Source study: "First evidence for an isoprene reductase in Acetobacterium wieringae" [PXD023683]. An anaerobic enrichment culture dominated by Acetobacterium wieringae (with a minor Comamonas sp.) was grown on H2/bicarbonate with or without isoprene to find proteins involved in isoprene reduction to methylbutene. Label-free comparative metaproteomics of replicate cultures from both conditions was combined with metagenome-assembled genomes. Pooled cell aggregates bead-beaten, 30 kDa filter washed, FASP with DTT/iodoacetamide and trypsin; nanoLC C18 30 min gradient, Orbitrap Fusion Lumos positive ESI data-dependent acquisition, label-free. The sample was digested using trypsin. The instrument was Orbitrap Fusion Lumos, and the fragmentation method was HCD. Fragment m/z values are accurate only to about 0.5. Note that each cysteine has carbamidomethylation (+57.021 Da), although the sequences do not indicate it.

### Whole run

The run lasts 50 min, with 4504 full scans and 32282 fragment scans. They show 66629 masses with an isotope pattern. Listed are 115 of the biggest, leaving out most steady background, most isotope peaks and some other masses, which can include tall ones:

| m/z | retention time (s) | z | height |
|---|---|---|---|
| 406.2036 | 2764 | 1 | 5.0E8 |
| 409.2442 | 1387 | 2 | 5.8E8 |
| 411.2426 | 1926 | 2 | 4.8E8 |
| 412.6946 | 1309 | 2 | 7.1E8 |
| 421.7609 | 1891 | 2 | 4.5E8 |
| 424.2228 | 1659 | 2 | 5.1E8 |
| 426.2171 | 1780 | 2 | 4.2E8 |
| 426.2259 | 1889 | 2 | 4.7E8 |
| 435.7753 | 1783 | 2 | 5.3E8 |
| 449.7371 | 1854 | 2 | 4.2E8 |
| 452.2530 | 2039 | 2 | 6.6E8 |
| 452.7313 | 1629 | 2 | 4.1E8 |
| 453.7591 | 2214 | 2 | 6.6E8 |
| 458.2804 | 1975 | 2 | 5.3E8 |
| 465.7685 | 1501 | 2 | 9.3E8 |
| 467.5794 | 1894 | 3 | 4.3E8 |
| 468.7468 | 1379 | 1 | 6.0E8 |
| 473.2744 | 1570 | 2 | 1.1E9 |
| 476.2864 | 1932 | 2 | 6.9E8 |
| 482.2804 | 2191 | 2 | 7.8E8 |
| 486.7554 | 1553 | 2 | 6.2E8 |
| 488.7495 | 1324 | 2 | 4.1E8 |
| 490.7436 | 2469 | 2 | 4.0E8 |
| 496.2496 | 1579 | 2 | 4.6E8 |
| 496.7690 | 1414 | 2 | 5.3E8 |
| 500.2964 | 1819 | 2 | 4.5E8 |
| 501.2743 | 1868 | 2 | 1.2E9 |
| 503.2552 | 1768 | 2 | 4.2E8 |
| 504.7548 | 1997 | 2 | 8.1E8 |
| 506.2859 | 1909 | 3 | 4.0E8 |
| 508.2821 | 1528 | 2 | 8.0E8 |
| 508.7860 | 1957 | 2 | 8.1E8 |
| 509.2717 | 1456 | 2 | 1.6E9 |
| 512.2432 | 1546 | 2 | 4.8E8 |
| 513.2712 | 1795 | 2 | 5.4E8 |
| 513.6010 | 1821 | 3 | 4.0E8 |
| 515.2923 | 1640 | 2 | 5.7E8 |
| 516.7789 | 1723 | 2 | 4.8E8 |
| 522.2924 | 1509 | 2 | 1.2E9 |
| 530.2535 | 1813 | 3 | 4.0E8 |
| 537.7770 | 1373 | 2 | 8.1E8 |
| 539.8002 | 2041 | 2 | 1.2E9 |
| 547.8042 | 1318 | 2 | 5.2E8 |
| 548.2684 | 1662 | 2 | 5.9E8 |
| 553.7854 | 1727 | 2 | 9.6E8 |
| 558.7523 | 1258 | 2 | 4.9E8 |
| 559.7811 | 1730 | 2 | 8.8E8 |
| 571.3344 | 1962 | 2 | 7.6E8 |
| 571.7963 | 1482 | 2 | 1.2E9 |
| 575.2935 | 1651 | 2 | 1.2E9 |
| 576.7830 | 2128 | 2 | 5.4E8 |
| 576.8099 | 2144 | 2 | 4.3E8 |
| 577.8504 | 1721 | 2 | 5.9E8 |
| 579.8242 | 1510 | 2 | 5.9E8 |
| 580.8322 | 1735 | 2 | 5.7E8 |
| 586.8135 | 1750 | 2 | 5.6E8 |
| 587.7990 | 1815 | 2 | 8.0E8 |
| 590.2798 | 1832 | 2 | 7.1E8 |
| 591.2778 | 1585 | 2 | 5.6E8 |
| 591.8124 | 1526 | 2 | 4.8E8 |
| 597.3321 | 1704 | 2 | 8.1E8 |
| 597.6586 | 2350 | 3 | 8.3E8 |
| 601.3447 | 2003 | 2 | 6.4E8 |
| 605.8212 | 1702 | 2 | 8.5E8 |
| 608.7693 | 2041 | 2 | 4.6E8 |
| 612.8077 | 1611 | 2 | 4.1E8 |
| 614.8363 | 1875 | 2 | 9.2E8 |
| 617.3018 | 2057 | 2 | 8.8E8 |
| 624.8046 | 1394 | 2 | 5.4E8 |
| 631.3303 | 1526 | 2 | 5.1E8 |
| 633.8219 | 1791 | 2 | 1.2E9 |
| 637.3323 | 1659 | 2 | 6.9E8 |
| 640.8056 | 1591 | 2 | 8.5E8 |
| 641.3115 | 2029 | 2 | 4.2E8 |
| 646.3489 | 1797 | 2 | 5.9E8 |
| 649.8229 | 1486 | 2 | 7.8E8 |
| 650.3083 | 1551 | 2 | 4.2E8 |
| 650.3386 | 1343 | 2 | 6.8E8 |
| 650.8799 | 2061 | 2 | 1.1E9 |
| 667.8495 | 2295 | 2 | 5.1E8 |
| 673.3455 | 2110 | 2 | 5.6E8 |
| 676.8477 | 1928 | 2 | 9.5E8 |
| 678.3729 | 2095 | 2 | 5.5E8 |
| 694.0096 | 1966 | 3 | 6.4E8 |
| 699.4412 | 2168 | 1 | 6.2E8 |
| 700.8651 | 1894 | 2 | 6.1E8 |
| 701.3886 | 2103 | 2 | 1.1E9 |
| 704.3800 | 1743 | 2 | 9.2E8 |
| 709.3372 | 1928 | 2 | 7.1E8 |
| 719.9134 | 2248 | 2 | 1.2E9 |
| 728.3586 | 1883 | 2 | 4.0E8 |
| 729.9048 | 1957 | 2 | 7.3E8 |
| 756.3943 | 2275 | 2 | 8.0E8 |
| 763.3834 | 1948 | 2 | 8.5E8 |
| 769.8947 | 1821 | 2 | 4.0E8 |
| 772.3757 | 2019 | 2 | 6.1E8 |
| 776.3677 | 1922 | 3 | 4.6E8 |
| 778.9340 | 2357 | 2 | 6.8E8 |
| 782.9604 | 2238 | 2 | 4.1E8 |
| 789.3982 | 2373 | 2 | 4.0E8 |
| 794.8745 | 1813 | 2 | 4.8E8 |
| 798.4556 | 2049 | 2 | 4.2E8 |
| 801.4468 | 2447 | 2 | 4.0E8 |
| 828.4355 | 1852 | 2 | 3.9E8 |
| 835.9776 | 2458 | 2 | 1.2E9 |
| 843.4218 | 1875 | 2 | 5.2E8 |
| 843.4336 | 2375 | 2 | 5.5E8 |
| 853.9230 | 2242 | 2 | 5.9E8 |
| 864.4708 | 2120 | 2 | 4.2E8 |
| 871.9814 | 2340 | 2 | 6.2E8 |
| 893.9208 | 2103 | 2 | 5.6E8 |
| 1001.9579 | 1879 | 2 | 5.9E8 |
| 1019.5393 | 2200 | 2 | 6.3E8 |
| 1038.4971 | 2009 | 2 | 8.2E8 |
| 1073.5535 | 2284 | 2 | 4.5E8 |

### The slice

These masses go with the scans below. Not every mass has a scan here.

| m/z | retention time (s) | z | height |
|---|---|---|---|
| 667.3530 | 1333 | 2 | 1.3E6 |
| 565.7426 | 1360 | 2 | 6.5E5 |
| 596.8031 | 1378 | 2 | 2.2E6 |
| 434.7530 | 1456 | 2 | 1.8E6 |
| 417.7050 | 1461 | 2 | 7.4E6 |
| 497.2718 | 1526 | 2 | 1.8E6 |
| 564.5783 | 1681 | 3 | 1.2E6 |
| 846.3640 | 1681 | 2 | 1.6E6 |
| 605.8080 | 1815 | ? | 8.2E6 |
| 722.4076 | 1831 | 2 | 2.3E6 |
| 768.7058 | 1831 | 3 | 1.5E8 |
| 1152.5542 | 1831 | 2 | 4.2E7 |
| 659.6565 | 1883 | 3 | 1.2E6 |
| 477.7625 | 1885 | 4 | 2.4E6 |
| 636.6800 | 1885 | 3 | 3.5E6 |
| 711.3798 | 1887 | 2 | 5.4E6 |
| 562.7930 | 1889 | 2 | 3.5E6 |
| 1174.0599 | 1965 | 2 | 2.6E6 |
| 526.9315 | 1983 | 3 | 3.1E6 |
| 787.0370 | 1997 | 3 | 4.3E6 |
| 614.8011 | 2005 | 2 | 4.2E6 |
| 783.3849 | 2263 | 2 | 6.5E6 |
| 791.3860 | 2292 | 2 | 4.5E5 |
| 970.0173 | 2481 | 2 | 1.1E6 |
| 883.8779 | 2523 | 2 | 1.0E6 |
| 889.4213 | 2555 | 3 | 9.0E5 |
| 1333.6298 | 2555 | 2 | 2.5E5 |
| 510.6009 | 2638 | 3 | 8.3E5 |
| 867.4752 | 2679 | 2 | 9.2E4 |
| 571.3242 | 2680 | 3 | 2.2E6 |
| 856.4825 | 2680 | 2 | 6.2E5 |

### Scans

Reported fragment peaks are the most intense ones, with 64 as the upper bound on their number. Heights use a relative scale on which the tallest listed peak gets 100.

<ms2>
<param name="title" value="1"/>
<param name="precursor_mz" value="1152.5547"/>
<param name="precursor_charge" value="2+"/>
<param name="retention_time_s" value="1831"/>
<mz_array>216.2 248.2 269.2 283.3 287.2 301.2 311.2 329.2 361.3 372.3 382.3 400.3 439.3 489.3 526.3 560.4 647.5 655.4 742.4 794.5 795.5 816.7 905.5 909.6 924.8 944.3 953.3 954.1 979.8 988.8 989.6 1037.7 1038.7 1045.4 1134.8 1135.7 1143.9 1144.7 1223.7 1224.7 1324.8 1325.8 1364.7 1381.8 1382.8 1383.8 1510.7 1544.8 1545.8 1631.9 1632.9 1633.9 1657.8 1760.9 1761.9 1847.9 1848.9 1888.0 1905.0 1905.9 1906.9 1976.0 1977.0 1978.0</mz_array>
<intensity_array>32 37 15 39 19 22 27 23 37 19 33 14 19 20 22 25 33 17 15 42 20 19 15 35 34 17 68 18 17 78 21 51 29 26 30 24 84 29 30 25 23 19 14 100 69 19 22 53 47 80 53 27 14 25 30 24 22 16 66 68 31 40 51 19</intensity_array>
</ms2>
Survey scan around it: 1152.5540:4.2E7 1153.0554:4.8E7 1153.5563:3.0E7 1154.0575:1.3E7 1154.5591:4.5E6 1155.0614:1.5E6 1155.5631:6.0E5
Candidate sequences: {"GGTIAGSESYGTADKDFSAQLTK": 0.99}
Peaks accounted for:
b3	216.2
y2	248.2
a4	301.2
b4-H2O	311.2
b4	329.2
y3	361.3
a5	372.3
b5-H2O	382.3
b5	400.3
b6-H2O	439.3
y4	489.3
b7-H2O	526.3
y5	560.4
y6	647.5
b8-H2O	655.4
b9-H2O	742.4
y7	794.5
y7 iso1	795.5
y15^2	816.7
b10-H2O	905.5
y8	909.6
y17^2	924.8
y18^2	953.3
y19-H2O^2	979.8
y19^2	988.8
y9	1037.7
y9 iso1	1038.7
y20^2	1045.4
precursor-H2O^2	1143.9
y11	1223.7
y11 iso1	1224.7
y12	1324.8
y12 iso1	1325.8
y13-NH3	1364.7
y13	1381.8
y13 iso1	1382.8
b16	1510.7
y14	1544.8
y14 iso1	1545.8
y15	1631.9
y15 iso1	1632.9
b17	1657.8
y16	1760.9
y16 iso1	1761.9
y17	1847.9
y17 iso1	1848.9
y18-NH3	1888.0
y18	1905.0
y18 iso1	1905.9
y19	1976.0
y19 iso1	1977.0

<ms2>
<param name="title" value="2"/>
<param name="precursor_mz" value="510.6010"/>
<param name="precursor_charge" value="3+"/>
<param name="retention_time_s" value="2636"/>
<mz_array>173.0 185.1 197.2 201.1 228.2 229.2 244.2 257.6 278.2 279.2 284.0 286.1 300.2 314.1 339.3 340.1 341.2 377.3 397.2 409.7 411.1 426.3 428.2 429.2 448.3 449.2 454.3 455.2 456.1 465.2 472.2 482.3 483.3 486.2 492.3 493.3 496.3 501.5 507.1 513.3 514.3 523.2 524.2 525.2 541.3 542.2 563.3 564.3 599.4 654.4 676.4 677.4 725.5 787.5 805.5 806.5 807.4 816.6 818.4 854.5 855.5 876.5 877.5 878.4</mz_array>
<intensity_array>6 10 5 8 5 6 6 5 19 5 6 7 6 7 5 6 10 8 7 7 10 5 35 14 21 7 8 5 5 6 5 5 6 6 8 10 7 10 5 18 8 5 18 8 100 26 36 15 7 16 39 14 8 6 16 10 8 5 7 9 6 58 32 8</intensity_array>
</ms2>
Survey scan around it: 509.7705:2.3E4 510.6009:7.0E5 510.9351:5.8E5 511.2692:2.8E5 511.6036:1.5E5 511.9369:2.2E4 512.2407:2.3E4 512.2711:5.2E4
Candidate sequences: {"SPENIIAEIDAVMK": 0.99}
Peaks accounted for:
b2	185.1
y2	278.2
a3	286.1
b3	314.1
y3	377.3
b4-NH3	411.1
b4	428.2
b4 iso1	429.2
y4	448.3
y4 iso1	449.2
a5	513.3
b5-H2O	523.2
b5-NH3	524.2
b5-NH3 iso1	525.2
b5	541.3
b5 iso1	542.2
y5	563.3
y5 iso1	564.3
b6	654.4
y6	676.4
y6 iso1	677.4
b7	725.5
y7	805.5
y7 iso1	806.5
b8	854.5
y8	876.5
y8 iso1	877.5

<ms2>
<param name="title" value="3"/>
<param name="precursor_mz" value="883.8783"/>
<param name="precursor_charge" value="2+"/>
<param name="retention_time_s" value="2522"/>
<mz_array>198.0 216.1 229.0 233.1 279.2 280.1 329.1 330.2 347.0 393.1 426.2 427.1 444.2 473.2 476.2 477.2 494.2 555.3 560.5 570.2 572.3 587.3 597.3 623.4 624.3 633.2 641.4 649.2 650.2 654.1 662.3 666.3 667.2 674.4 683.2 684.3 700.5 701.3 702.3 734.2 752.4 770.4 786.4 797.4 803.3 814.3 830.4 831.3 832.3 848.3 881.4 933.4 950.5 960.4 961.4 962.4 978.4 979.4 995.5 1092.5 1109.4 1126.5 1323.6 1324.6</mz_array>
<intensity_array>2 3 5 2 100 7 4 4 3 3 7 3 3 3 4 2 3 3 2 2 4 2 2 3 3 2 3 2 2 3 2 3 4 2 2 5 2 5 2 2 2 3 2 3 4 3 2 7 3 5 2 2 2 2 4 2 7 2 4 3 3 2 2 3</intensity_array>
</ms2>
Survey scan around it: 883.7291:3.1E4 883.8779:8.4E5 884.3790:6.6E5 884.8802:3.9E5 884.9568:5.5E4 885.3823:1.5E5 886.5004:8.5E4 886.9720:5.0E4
Candidate sequences: {"NNTNQEFFMNTFPY": 0.99}
Peaks accounted for:
b2	229.0
y2	279.2
b3	330.2
b4	444.2
b5-NH3	555.3
b5	572.3
y5-H2O	623.4
y5-NH3	624.3
y5	641.4
b6-H2O	683.2
b6-NH3	684.3
b6	701.3
b6 iso1	702.3
b7-H2O	830.4
b7-NH3	831.3
b7-NH3 iso1	832.3
b7	848.3
b8-NH3	978.4
b8-NH3 iso1	979.4
b8	995.5
b9-NH3	1109.4
b9	1126.5
b11-NH3	1324.6

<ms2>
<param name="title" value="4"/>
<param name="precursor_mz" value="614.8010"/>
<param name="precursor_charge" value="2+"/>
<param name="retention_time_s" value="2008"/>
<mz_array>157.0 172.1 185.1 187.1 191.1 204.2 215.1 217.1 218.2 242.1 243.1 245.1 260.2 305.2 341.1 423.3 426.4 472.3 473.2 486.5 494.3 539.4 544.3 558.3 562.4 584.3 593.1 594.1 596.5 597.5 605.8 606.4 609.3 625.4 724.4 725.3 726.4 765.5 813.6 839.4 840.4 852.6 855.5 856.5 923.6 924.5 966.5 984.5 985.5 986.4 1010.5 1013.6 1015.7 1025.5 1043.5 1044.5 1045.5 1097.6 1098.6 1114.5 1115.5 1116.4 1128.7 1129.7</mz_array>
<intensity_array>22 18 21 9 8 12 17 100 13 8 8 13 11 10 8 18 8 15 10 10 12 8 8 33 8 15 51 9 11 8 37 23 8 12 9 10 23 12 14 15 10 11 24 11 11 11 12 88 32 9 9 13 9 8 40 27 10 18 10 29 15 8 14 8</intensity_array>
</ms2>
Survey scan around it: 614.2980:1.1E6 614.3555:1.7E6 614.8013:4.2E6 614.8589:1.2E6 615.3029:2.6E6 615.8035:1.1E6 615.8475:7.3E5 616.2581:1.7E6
Candidate sequences: {"MIEETMAYLK": 0.99}
Peaks accounted for:
a2	217.1
y2-H2O	242.1
b2	245.1
y2	260.2
y3	423.3
y4	494.3
precursor-H2O^2	605.8
y5	625.4
y6	726.4
y7	855.5
y7 iso1	856.5
y8	984.5
y8 iso1	985.5
y9	1097.6
y9 iso1	1098.6

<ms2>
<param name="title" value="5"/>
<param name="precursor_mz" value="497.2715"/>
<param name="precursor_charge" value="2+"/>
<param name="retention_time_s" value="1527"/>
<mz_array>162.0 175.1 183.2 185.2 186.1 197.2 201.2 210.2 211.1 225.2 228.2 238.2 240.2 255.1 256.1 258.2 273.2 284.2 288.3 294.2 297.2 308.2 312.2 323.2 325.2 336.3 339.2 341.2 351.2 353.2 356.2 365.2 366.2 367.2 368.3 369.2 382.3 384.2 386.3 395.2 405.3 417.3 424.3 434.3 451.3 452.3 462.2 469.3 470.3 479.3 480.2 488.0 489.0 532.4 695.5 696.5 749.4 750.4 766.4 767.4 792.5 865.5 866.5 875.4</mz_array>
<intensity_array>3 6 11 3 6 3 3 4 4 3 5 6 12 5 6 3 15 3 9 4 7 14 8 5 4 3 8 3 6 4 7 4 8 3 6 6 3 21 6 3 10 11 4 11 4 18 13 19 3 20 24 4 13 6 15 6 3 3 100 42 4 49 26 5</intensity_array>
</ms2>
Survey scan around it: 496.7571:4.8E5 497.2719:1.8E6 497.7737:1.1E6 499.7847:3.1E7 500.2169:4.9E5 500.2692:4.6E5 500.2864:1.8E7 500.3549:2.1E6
Candidate sequences: {"KVAYDELR": 0.99}
Peaks accounted for:
y1	175.1
b2-H2O	210.2
b2-NH3	211.1
b2	228.2
y2	288.3
y5-H2O^2	339.2
y3	417.3
a4	434.3
b4	462.2
y4	532.4
y5	695.5
y5 iso1	696.5
y6-NH3	749.4
y6	766.4
y6 iso1	767.4
y7	865.5
y7 iso1	866.5

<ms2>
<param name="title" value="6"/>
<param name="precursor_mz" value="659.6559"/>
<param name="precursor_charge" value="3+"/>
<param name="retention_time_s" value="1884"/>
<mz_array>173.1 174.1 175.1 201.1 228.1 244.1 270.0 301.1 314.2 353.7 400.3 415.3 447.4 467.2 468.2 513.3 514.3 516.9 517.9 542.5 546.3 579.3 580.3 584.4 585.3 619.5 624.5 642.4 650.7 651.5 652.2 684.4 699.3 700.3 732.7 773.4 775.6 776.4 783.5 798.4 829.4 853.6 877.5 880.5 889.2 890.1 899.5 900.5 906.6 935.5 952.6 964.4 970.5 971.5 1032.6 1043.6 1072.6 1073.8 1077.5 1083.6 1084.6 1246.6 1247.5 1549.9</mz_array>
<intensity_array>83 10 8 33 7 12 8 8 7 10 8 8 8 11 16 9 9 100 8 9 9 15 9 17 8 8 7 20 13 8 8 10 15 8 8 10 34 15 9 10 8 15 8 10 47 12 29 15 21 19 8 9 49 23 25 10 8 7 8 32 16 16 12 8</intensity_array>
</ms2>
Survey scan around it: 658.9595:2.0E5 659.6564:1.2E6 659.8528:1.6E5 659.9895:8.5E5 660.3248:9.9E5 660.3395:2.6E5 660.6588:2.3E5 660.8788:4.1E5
Candidate sequences: {"TVAGVSSEYLATVDHQDGK": 0.99}
Peaks accounted for:
a2	173.1
b2	201.1
a3	244.1
y4	447.4
y10^2	542.5
y5	584.4
y5 iso1	585.3
y6	699.3
y6 iso1	700.3
y14^2	775.6
y7	798.4
y16^2	853.6
y17^2	889.2
y8	899.5
y8 iso1	900.5
y9	970.5
y9 iso1	971.5
y10	1083.6
y10 iso1	1084.6
y11	1246.6
y11 iso1	1247.5

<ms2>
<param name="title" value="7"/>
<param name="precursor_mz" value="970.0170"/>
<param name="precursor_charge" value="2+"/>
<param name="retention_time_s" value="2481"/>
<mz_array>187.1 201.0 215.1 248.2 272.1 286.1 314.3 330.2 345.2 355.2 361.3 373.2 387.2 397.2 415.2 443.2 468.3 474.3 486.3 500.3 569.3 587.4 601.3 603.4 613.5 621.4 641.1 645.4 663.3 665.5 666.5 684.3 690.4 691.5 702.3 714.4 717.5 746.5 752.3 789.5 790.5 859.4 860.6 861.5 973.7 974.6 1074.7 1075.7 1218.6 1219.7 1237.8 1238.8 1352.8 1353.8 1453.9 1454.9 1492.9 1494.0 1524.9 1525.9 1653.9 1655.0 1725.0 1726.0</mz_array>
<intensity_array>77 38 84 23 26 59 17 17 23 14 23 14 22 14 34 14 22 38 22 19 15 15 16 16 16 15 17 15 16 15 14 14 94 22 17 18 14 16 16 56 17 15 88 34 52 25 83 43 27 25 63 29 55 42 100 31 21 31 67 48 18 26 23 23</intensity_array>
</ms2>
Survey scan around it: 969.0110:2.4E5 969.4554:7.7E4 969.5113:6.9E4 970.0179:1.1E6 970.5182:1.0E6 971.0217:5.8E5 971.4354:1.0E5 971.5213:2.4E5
Candidate sequences: {"TLAEATDYTLAVSEIITK": 0.99}
Peaks accounted for:
a2	187.1
b2	215.1
y2	248.2
b3	286.1
y3	361.3
a4	387.2
b4-H2O	397.2
b4	415.2
b5-H2O	468.3
y4	474.3
b5	486.3
b6-H2O	569.3
b6	587.4
y5	603.4
b7-H2O	684.3
y6	690.4
y6 iso1	691.5
b7	702.3
y7	789.5
y7 iso1	790.5
y8	860.6
y8 iso1	861.5
y9	973.7
y9 iso1	974.6
y10	1074.7
y10 iso1	1075.7
y11	1237.8
y11 iso1	1238.8
y12	1352.8
y12 iso1	1353.8
y13	1453.9
y13 iso1	1454.9
y14	1524.9
y14 iso1	1525.9
y15	1653.9
y16	1725.0
y16 iso1	1726.0

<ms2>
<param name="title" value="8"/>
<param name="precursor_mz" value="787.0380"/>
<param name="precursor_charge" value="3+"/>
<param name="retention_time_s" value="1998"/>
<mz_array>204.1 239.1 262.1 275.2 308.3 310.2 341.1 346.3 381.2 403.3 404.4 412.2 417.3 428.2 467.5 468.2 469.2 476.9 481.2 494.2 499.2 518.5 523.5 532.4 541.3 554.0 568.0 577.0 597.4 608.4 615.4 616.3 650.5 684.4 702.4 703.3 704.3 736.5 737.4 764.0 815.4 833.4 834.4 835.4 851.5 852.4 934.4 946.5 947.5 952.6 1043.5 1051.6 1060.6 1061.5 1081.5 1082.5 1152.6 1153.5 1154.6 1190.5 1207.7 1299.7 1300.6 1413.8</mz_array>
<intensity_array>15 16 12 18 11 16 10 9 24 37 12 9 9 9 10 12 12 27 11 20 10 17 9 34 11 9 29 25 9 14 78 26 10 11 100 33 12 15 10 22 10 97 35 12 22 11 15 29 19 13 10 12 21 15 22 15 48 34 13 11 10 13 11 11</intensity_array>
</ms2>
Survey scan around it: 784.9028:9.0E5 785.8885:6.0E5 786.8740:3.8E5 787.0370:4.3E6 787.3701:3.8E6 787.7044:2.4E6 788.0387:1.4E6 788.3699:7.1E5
Candidate sequences: {"THAALNQDTEAFNLMSPDGAAGK": 0.99}
Peaks accounted for:
y2	204.1
b2	239.1
y3	275.2
y7^2	308.3
b3	310.2
y4	346.3
b4	381.2
y5	403.3
y5 iso1	404.4
y9^2 or b8-H2O^2	417.3
b9^2	476.9
b5	494.2
b10^2	541.3
b11-H2O^2	568.0
b11^2	577.0
y7-H2O	597.4
b6	608.4
y7	615.4
y7 iso1	616.3
b12^2	650.5
y8-H2O	684.4
y8	702.4
y8 iso1	703.3
b7	736.5
b14^2	764.0
y9-H2O	815.4
y9	833.4
y9 iso1	834.4
b8	851.5
b8 iso1	852.4
b9-H2O	934.4
y10	946.5
y10 iso1	947.5
b9	952.6
y11	1060.6
y11 iso1	1061.5
b10	1081.5
b10 iso1	1082.5
b11	1152.6
b11 iso1	1153.5
y12	1207.7
b12	1299.7
b12 iso1	1300.6

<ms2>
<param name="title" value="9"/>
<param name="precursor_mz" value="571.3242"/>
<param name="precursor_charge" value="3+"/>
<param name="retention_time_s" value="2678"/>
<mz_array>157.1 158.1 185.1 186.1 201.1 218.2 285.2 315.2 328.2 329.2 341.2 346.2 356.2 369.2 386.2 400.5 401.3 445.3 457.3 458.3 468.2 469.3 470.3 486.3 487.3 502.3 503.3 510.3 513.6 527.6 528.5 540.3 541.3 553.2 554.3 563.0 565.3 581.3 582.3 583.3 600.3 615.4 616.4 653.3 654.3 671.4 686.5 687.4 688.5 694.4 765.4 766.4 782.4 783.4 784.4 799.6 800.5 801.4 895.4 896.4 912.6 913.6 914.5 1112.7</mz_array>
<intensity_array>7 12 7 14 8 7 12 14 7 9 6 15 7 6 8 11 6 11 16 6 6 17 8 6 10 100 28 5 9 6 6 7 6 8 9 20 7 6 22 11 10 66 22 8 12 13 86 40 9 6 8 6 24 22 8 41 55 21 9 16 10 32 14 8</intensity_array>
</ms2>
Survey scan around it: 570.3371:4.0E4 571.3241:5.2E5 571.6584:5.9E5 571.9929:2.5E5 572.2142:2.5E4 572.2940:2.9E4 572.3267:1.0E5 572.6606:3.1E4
Candidate sequences: {"NAEATIAELLALGVQAK": 0.99}
Peaks accounted for:
a2	158.1
b2	186.1
y2-NH3	201.1
y2	218.2
b3	315.2
y3-H2O	328.2
y3-NH3	329.2
y3	346.2
b4-NH3	369.2
b4	386.2
y8^2	400.5
y4	445.3
b5-H2O	469.3
b5	487.3
y5	502.3
y5 iso1	503.3
b11-H2O^2	540.3
precursor-H2O^3	565.3
b6-H2O	582.3
b6	600.3
y6	615.4
y6 iso1	616.4
b7-H2O	653.3
b7-NH3	654.3
b7	671.4
y7	686.5
y7 iso1	687.4
y8 or y16^2	799.6
b8	800.5
b8 iso1	801.4
y9	912.6
b9	913.6
b9 iso1	914.5
y11	1112.7

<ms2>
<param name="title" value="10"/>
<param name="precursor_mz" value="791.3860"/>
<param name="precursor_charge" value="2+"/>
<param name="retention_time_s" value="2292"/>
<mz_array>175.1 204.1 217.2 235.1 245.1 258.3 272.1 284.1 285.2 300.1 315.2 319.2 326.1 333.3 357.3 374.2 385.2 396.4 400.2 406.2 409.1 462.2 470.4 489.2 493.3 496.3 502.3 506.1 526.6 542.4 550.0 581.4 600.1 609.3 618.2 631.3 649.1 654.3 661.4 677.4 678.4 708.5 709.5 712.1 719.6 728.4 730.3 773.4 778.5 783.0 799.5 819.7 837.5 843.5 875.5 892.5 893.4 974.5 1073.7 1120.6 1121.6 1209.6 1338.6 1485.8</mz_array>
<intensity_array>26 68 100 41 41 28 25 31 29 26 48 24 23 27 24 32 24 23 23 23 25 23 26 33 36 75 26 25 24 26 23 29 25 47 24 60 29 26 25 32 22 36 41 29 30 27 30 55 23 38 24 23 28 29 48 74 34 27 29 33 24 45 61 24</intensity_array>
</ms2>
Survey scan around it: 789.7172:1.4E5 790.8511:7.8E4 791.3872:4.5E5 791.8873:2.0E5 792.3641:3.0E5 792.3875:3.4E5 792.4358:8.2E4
Candidate sequences: no confident match

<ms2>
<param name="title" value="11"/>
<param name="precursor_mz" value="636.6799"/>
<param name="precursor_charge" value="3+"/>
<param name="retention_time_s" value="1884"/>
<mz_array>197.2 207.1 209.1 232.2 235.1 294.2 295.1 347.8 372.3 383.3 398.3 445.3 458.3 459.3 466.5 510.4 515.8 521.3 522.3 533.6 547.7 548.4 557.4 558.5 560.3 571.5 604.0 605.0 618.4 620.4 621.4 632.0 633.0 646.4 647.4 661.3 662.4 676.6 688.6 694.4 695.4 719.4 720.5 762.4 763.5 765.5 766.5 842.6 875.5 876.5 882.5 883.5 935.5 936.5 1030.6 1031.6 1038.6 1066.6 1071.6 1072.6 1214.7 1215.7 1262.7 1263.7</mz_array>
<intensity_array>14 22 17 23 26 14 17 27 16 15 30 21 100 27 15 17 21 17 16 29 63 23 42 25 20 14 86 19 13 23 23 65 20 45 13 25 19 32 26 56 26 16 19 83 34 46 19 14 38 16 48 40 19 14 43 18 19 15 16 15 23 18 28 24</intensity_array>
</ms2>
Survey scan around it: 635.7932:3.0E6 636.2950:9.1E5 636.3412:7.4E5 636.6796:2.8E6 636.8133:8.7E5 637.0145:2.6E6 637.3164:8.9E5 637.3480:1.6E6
Candidate sequences: {"VPAHQIPVMGIAHVPEGR": 0.99}
Peaks accounted for:
b2	197.2
y2	232.2
y6^2	347.8
b7^2	372.3
y7^2 or y11-H2O^3	383.3
y4	458.3
y4 iso1	459.3
b10^2	515.8
y15^3	547.7
y5	557.4
y16^3	571.5
y17^3	604.0
a6	618.4
y12^2	632.0
b6	646.4
b6 iso1	647.4
b13^2	676.6
y13^2	688.6
y6	694.4
y6 iso1	695.4
y7	765.5
y7 iso1	766.5
b8	842.6
y9	935.5
b10	1030.6
b10 iso1	1031.6
y10	1066.6
b12	1214.7
b12 iso1	1215.7
y12	1262.7
y12 iso1	1263.7

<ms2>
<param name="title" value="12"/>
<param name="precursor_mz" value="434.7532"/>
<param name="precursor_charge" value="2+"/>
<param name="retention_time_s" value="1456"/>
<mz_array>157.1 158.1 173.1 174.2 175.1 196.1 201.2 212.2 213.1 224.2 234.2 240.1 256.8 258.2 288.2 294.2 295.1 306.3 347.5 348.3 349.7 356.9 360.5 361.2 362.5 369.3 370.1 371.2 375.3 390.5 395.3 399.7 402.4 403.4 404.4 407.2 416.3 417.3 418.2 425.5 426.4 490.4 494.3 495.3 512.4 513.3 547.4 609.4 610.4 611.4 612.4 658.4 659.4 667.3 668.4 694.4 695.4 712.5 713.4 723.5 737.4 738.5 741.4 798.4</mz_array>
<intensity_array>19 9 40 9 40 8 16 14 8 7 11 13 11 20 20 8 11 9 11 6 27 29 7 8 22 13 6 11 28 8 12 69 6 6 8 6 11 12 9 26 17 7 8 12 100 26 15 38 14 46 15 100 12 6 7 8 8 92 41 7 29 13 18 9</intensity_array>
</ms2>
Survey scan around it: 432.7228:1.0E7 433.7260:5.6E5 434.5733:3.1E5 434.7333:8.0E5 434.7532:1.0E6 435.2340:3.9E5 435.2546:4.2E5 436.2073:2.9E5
Candidate sequences: {"GVTVSHLR": 0.99}
Peaks accounted for:
b2	157.1
y1	175.1
b3-H2O	240.1
y4^2	256.8
b3	258.2
y2	288.2
y5^2	306.3
y6^2	356.9
y3-H2O	407.2
a5	416.3
y4-H2O	494.3
y4-NH3	495.3
y4	512.4
y4 iso1	513.3
y5	611.4
y5 iso1	612.4
b7	694.4
y6-NH3	695.4
y6	712.5
y6 iso1	713.4

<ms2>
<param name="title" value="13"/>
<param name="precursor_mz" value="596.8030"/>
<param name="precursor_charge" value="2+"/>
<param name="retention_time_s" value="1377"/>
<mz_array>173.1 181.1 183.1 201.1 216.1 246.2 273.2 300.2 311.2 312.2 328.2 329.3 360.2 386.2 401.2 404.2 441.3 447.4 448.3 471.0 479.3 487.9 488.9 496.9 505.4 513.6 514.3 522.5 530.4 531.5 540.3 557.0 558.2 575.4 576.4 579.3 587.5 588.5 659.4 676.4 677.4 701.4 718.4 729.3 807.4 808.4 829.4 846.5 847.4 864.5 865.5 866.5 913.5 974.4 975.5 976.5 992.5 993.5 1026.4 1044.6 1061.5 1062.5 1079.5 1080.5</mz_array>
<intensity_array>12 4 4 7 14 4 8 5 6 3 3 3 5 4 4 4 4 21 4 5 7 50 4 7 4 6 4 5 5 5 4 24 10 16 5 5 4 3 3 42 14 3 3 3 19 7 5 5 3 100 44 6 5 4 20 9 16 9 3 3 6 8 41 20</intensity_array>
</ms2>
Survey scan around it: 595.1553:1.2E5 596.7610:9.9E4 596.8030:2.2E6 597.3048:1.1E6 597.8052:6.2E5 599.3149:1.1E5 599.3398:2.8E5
Candidate sequences: {"ISQGMTQSNVK": 0.99}
Peaks accounted for:
a2	173.1
b2-H2O	183.1
b2	201.1
y2	246.2
b3-H2O	311.2
b3	329.3
y3	360.2
b4	386.2
y4	447.4
y4 iso1	448.3
y9-H2O^2	487.9
y9^2	496.9
y10^2	540.3
y5	575.4
y5 iso1	576.4
y6-NH3	659.4
y6	676.4
y6 iso1	677.4
a7	718.4
b7-NH3	729.3
y7	807.4
y7 iso1	808.4
y8-H2O	846.5
y8	864.5
y8 iso1	865.5
y9-H2O	974.4
y9-NH3	975.5
y9-NH3 iso1	976.5
y9	992.5
y9 iso1	993.5
y10-H2O	1061.5
y10-NH3	1062.5
y10	1079.5
y10 iso1	1080.5

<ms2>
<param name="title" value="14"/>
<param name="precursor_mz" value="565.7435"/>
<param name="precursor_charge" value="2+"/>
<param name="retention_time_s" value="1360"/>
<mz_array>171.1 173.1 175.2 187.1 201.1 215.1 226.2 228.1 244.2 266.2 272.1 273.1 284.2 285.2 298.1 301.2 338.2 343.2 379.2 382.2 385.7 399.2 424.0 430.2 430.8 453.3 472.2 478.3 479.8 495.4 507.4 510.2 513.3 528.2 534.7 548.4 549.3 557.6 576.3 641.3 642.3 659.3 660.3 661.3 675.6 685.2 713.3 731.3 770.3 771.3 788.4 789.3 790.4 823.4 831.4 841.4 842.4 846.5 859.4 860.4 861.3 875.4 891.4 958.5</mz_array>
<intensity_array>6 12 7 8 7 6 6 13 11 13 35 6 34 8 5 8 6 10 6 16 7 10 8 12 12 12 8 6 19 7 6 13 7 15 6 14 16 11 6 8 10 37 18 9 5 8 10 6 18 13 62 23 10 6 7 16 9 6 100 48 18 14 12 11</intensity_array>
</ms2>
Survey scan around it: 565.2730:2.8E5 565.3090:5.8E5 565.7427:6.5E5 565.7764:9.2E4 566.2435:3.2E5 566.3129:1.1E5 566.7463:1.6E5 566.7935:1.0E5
Candidate sequences: {"GDVAEMEDHK": 0.99}
Peaks accounted for:
b2	173.1
a3	244.2
y2-H2O	266.2
b3	272.1
y2	284.2
b4	343.2
y3-NH3	382.2
y3	399.2
y7^2	430.2
b5	472.2
y8^2	479.8
y4	528.2
y5-H2O	641.3
y5-NH3	642.3
y5	659.3
y5 iso1	660.3
y6-H2O	770.3
y6	788.4
y6 iso1	789.3
y7-H2O	841.4
y7	859.4
y7 iso1	860.4
y8	958.5

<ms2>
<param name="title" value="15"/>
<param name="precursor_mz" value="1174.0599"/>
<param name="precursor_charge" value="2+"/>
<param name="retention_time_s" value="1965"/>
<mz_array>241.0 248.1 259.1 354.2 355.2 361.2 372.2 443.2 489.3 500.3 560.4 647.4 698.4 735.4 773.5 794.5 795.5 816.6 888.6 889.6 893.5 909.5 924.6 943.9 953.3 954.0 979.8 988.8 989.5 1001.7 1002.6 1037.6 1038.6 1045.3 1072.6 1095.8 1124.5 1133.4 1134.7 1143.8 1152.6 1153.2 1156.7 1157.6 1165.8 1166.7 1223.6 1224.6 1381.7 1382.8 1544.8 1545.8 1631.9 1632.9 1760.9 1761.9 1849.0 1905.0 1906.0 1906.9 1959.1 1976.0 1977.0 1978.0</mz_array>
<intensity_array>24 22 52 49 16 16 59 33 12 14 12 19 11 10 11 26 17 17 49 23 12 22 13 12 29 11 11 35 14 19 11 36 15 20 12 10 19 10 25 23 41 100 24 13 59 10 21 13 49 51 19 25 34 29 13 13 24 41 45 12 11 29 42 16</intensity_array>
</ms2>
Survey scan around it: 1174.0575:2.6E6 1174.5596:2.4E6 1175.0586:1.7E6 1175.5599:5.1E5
Against scan 1, this peptide measures about 43.01 Da heavier. Recurring here: scan 1's y15^2, y16, y17^2, y18, y18^2, y19, y19^2 and y20^2. Moved by the same mass: scan 1's b3 to 259.1, b4 to 372.2, b5 to 443.2.
Candidate sequences: {"[Carbamyl]-GGTIAGSESYGTADKDFSAQLTK": 0.85}
Peaks accounted for:
b3-H2O	241.0
y2	248.1
b3	259.1
b4-H2O	354.2
b4-H2O iso1	355.2
y3	361.2
b4	372.2
b5	443.2
y4	489.3
b6	500.3
y5	560.4
y6	647.4
b8-H2O	698.4
y7	794.5
y7 iso1	795.5
y15^2	816.6
y8	909.5
y17^2	924.6
y18^2	953.3
y19^2	988.8
y9	1037.6
y9 iso1	1038.6
y20^2	1045.3
y21^2	1095.8
b12	1124.5
y10-H2O	1134.7
y10	1152.6
y11	1223.6
y11 iso1	1224.6
y13	1381.7
y13 iso1	1382.8
y14	1544.8
y15	1631.9
y15 iso1	1632.9
y16	1760.9
y16 iso1	1761.9
y18	1905.0
y18 iso1	1906.0
y19	1976.0
y19 iso1	1977.0

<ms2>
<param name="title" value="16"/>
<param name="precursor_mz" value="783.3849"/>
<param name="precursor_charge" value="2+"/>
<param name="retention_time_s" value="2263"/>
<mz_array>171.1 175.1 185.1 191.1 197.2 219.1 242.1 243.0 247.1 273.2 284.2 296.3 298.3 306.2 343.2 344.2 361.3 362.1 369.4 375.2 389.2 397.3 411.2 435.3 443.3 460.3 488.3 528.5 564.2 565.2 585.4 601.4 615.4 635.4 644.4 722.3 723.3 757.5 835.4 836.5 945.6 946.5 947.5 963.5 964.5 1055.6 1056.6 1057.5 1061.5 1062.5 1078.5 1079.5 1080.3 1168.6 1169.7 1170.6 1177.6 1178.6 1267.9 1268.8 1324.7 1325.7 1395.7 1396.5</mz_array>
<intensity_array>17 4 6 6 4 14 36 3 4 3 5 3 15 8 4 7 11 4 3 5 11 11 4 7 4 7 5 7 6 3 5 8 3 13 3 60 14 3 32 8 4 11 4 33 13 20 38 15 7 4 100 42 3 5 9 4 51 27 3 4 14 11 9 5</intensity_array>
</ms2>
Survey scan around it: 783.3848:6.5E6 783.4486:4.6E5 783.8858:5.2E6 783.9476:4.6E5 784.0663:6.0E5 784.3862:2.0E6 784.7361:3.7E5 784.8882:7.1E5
Candidate sequences: {"GLAFVDQLSAEEMR": 0.99}
Peaks accounted for:
b2	171.1
y1	175.1
b3	242.1
y2	306.2
a4	361.3
b4	389.2
y3	435.3
a5	460.3
b5	488.3
y4	564.2
b6-H2O	585.4
y5	635.4
y6	722.3
y6 iso1	723.3
y7	835.4
y7 iso1	836.5
y8-H2O	945.6
y8-NH3	946.5
y8-NH3 iso1	947.5
y8	963.5
y8 iso1	964.5
y9-NH3	1061.5
y9-NH3 iso1	1062.5
y9	1078.5
y9 iso1	1079.5
y10	1177.6
y10 iso1	1178.6
y11	1324.7
y11 iso1	1325.7
y12	1395.7

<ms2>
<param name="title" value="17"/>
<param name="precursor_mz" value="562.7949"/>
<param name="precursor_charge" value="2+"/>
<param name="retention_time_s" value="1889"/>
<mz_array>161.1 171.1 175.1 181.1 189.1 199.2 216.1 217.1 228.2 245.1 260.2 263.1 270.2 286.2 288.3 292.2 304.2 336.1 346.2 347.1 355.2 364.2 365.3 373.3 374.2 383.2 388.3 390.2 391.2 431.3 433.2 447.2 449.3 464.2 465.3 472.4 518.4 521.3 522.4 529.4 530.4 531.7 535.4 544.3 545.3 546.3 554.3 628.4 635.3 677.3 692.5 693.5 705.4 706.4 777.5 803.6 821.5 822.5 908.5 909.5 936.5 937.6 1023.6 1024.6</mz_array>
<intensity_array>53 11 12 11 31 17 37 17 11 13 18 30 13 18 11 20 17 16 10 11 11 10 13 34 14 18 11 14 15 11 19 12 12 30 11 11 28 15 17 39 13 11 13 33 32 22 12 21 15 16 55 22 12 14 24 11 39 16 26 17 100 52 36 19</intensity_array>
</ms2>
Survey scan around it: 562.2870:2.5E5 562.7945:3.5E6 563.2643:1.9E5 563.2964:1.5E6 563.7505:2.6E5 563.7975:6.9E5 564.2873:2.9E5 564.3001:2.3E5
Candidate sequences: {"TSDEYGVLIK": 0.99}
Peaks accounted for:
a2	161.1
b2-H2O	171.1
b2	189.1
y2	260.2
b3-H2O	286.2
b3	304.2
y3	373.3
b4	433.2
y4	472.4
y5	529.4
y5 iso1	530.4
b6-H2O	635.3
y6	692.5
y6 iso1	693.5
y7-H2O	803.6
y7	821.5
y7 iso1	822.5
y8	936.5
y8 iso1	937.6
y9	1023.6
y9 iso1	1024.6

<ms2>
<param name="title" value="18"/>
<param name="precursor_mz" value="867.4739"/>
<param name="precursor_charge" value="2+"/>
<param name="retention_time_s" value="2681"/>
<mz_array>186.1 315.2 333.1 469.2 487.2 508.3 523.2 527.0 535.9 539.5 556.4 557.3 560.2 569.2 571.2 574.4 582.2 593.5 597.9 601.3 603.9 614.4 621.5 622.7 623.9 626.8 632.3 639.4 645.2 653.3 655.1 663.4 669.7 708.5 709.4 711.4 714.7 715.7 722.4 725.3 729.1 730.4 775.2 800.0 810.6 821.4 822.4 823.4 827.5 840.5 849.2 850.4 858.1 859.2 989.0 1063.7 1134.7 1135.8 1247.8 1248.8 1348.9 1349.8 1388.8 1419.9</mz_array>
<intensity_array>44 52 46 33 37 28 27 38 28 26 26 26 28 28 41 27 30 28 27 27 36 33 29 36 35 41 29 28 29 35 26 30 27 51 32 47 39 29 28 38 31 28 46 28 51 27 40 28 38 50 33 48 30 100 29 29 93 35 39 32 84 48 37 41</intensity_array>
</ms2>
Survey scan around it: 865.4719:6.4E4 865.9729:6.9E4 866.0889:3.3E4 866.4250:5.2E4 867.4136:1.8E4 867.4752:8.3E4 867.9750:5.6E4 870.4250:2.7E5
Compared with scan 9, this peptide measures about 21.98 Da heavier. Recurring here: scan 9's b2, b3 and b5. Shifted by that mass: that scan's b8 to 822.4, y11 to 1134.7.
Candidate sequences: {"NAEATIAELLALGVQAK with a sodium ion in place of a proton (+21.982 Da) (unlocalised)": 0.90}
Peaks accounted for:
b2	186.1
b3	315.2
b5-H2O	469.2
b5	487.2
b6-H2O	582.2
b7-H2O	653.3
y15^2	775.2
y16^2	810.6
b8	822.4
y10	1063.7
y11	1134.7
y11 iso1	1135.8
y12	1247.8
y12 iso1	1248.8
y13	1348.9
y13 iso1	1349.8
b14	1388.8
y14	1419.9

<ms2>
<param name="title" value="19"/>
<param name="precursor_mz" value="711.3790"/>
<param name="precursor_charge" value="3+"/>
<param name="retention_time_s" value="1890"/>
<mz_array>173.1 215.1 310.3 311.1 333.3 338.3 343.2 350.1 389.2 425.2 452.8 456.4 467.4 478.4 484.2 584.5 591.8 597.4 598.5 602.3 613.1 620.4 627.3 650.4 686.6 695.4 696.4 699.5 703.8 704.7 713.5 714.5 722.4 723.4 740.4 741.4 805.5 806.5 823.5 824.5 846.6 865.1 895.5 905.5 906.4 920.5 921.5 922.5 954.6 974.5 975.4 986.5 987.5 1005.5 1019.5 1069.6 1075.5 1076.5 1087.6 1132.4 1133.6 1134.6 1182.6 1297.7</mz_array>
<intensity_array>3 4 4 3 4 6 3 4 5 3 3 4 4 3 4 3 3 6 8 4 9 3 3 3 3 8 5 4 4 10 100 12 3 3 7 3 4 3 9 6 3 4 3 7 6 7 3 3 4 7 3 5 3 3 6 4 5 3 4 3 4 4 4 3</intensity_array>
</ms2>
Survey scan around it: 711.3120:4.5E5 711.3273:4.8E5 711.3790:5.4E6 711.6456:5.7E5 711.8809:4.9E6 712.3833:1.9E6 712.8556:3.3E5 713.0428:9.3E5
Candidate sequences: not identified

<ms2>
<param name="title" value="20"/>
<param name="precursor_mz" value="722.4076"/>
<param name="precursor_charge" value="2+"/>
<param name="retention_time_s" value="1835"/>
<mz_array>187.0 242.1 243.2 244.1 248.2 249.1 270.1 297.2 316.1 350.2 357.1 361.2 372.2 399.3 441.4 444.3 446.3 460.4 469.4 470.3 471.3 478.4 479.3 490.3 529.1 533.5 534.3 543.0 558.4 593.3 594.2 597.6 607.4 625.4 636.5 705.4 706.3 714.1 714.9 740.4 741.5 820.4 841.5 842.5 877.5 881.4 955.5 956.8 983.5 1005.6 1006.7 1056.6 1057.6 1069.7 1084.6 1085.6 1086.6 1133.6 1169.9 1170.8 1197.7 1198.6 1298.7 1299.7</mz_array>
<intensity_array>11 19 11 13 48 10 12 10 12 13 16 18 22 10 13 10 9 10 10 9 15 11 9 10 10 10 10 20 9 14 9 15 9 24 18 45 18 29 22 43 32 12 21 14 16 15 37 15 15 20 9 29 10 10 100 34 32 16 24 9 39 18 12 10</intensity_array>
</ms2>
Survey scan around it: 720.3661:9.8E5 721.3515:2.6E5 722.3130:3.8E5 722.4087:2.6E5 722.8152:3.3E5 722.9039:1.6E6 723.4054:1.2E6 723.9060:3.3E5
Candidate sequences: {"VGIRQSPVFVGER": 0.50, "GIADERSLLEALR picked at isotope +1": 0.10}
Peaks accounted for under the best match:
a3	242.1
b3	270.1
y3	361.2
y4	460.4
y5	607.4
b8-NH3	820.4

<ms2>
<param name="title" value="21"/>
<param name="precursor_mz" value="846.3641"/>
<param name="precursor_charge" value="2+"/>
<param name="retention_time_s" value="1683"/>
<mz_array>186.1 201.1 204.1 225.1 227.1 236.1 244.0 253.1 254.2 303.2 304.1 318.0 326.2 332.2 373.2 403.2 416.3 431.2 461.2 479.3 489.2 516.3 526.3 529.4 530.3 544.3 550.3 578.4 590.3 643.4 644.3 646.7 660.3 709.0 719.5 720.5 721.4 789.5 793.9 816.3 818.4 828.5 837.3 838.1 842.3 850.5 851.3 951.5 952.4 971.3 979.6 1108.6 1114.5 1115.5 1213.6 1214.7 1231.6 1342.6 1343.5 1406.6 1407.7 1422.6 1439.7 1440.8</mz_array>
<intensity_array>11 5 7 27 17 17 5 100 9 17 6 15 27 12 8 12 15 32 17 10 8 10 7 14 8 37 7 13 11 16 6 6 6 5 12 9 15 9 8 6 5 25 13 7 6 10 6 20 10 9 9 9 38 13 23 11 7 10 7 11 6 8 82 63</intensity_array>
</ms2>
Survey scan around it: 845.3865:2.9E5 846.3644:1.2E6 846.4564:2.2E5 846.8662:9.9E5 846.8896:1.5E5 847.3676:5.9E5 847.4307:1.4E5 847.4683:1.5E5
Candidate sequences: {"DHPEVYTEMEENAK": 0.99}
Peaks accounted for:
y2-NH3	201.1
a2	225.1
b2-NH3	236.1
b2	253.1
b3-H2O or y3	332.2
b4-H2O or y4	461.2
b4	479.3
a5	550.3
b5	578.4
y5	590.3
y6	721.4
precursor-H2O^2	837.3
b7	842.3
y7	850.5
y8	951.5
y8 iso1	952.4
b8	971.3
y9	1114.5
y9 iso1	1115.5
y10	1213.6
y10 iso1	1214.7
b10	1231.6
y11 or b11-H2O	1342.6
y12-NH3	1422.6
y12	1439.7
y12 iso1	1440.8

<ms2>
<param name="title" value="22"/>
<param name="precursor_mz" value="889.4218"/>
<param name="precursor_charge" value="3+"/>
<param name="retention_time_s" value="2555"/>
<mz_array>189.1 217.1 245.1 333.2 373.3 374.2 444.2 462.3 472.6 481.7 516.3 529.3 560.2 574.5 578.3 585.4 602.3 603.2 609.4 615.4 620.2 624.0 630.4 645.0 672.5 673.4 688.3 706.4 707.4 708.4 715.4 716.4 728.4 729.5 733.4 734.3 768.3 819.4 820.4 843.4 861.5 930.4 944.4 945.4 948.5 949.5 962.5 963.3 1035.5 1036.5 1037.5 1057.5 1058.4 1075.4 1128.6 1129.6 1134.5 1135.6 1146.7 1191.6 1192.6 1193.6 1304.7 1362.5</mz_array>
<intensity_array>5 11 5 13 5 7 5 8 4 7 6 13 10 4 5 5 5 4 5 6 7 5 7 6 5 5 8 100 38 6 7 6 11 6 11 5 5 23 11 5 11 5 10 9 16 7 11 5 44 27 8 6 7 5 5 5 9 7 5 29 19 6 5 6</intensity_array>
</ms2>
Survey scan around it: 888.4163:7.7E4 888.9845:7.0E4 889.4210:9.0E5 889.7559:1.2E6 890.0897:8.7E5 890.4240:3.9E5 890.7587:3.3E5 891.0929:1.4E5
Candidate sequences: {"SENCELQTLATDLGVSEIPFEGEK": 0.99}
Peaks accounted for:
a2	189.1
b2	217.1
y3	333.2
y4-H2O	444.2
y4	462.3
b5-H2O	602.3
y5	609.4
b5	620.2
y6-H2O	688.3
y6	706.4
y6 iso1	707.4
b6-H2O	715.4
b6	733.4
b6 iso1	734.3
y7	819.4
y7 iso1	820.4
b7-H2O	843.4
b7	861.5
y8-H2O	930.4
b8-H2O	944.4
y8	948.5
y8 iso1	949.5
b8	962.5
b8 iso1	963.3
y9	1035.5
y9 iso1	1036.5
b9-H2O	1057.5
b9-NH3	1058.4
b9	1075.4
b10-H2O	1128.6
y10	1134.5
y10 iso1	1135.6
b10	1146.7
y11	1191.6
y11 iso1	1192.6
y12	1304.7
b12	1362.5

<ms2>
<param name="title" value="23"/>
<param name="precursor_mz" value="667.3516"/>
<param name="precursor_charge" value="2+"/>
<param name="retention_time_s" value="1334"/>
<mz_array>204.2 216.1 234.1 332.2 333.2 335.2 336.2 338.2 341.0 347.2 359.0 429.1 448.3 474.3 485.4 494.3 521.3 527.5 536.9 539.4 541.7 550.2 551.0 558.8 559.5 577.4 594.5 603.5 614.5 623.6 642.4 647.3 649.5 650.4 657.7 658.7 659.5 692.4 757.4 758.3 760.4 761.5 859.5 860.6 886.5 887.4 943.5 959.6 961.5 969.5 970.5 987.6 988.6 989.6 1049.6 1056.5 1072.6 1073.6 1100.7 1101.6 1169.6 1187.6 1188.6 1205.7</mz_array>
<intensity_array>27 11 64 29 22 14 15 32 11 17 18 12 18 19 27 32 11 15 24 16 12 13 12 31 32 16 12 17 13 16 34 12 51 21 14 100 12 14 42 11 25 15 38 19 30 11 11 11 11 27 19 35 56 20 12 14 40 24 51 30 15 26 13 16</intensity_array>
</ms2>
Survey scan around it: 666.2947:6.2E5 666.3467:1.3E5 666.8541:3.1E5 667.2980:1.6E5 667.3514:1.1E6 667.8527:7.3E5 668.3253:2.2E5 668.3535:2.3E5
Candidate sequences: {"KRLEDDETLSK": 0.99}
Peaks accounted for:
y2	234.1
y3	347.2
y4	448.3
b8^2	494.3
b9^2	551.0
y5	577.4
b10^2 or y10-H2O^2	594.5
y10^2	603.5
b5	642.4
precursor-H2O^2	658.7
y6	692.4
b6	757.4
b6 iso1	758.3
b7	886.5
b7 iso1	887.4
b8-H2O	969.5
b8-H2O iso1	970.5
b8	987.6
y9	1049.6
b9	1100.7
b9 iso1	1101.6
b10-H2O	1169.6
b10	1187.6
y10	1205.7

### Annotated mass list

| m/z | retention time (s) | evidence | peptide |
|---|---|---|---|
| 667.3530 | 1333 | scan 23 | KRLEDDETLSK |
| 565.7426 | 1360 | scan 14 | GDVAEMEDHK |
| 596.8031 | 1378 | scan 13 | ISQGMTQSNVK |
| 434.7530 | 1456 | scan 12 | GVTVSHLR |
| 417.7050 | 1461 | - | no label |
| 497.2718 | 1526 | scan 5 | KVAYDELR |
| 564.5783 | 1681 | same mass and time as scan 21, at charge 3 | DHPEVYTEMEENAK |
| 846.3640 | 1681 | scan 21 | DHPEVYTEMEENAK |
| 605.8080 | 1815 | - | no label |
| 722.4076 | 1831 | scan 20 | VGIRQSPVFVGER (uncertain) |
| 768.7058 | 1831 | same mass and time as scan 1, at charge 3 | GGTIAGSESYGTADKDFSAQLTK |
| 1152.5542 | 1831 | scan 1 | GGTIAGSESYGTADKDFSAQLTK |
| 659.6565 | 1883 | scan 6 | TVAGVSSEYLATVDHQDGK |
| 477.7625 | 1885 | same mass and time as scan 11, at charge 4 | VPAHQIPVMGIAHVPEGR |
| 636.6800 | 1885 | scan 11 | VPAHQIPVMGIAHVPEGR |
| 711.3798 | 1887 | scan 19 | no label |
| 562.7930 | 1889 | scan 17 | TSDEYGVLIK |
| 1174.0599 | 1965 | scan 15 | [Carbamyl]-GGTIAGSESYGTADKDFSAQLTK |
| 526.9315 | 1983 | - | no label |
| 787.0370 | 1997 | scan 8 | THAALNQDTEAFNLMSPDGAAGK |
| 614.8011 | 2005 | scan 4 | MIEETMAYLK |
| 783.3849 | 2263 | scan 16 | GLAFVDQLSAEEMR |
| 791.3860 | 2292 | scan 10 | no label |
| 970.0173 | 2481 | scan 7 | TLAEATDYTLAVSEIITK |
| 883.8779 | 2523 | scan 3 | NNTNQEFFMNTFPY |
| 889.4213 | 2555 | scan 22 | SENCELQTLATDLGVSEIPFEGEK |
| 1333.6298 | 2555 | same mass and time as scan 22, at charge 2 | SENCELQTLATDLGVSEIPFEGEK |
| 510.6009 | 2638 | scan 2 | SPENIIAEIDAVMK |
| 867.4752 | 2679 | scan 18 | NAEATIAELLALGVQAK + a sodium ion in place of a proton (+21.982 Da) (site open) |
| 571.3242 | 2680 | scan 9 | NAEATIAELLALGVQAK |
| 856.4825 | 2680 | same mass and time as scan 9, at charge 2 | NAEATIAELLALGVQAK |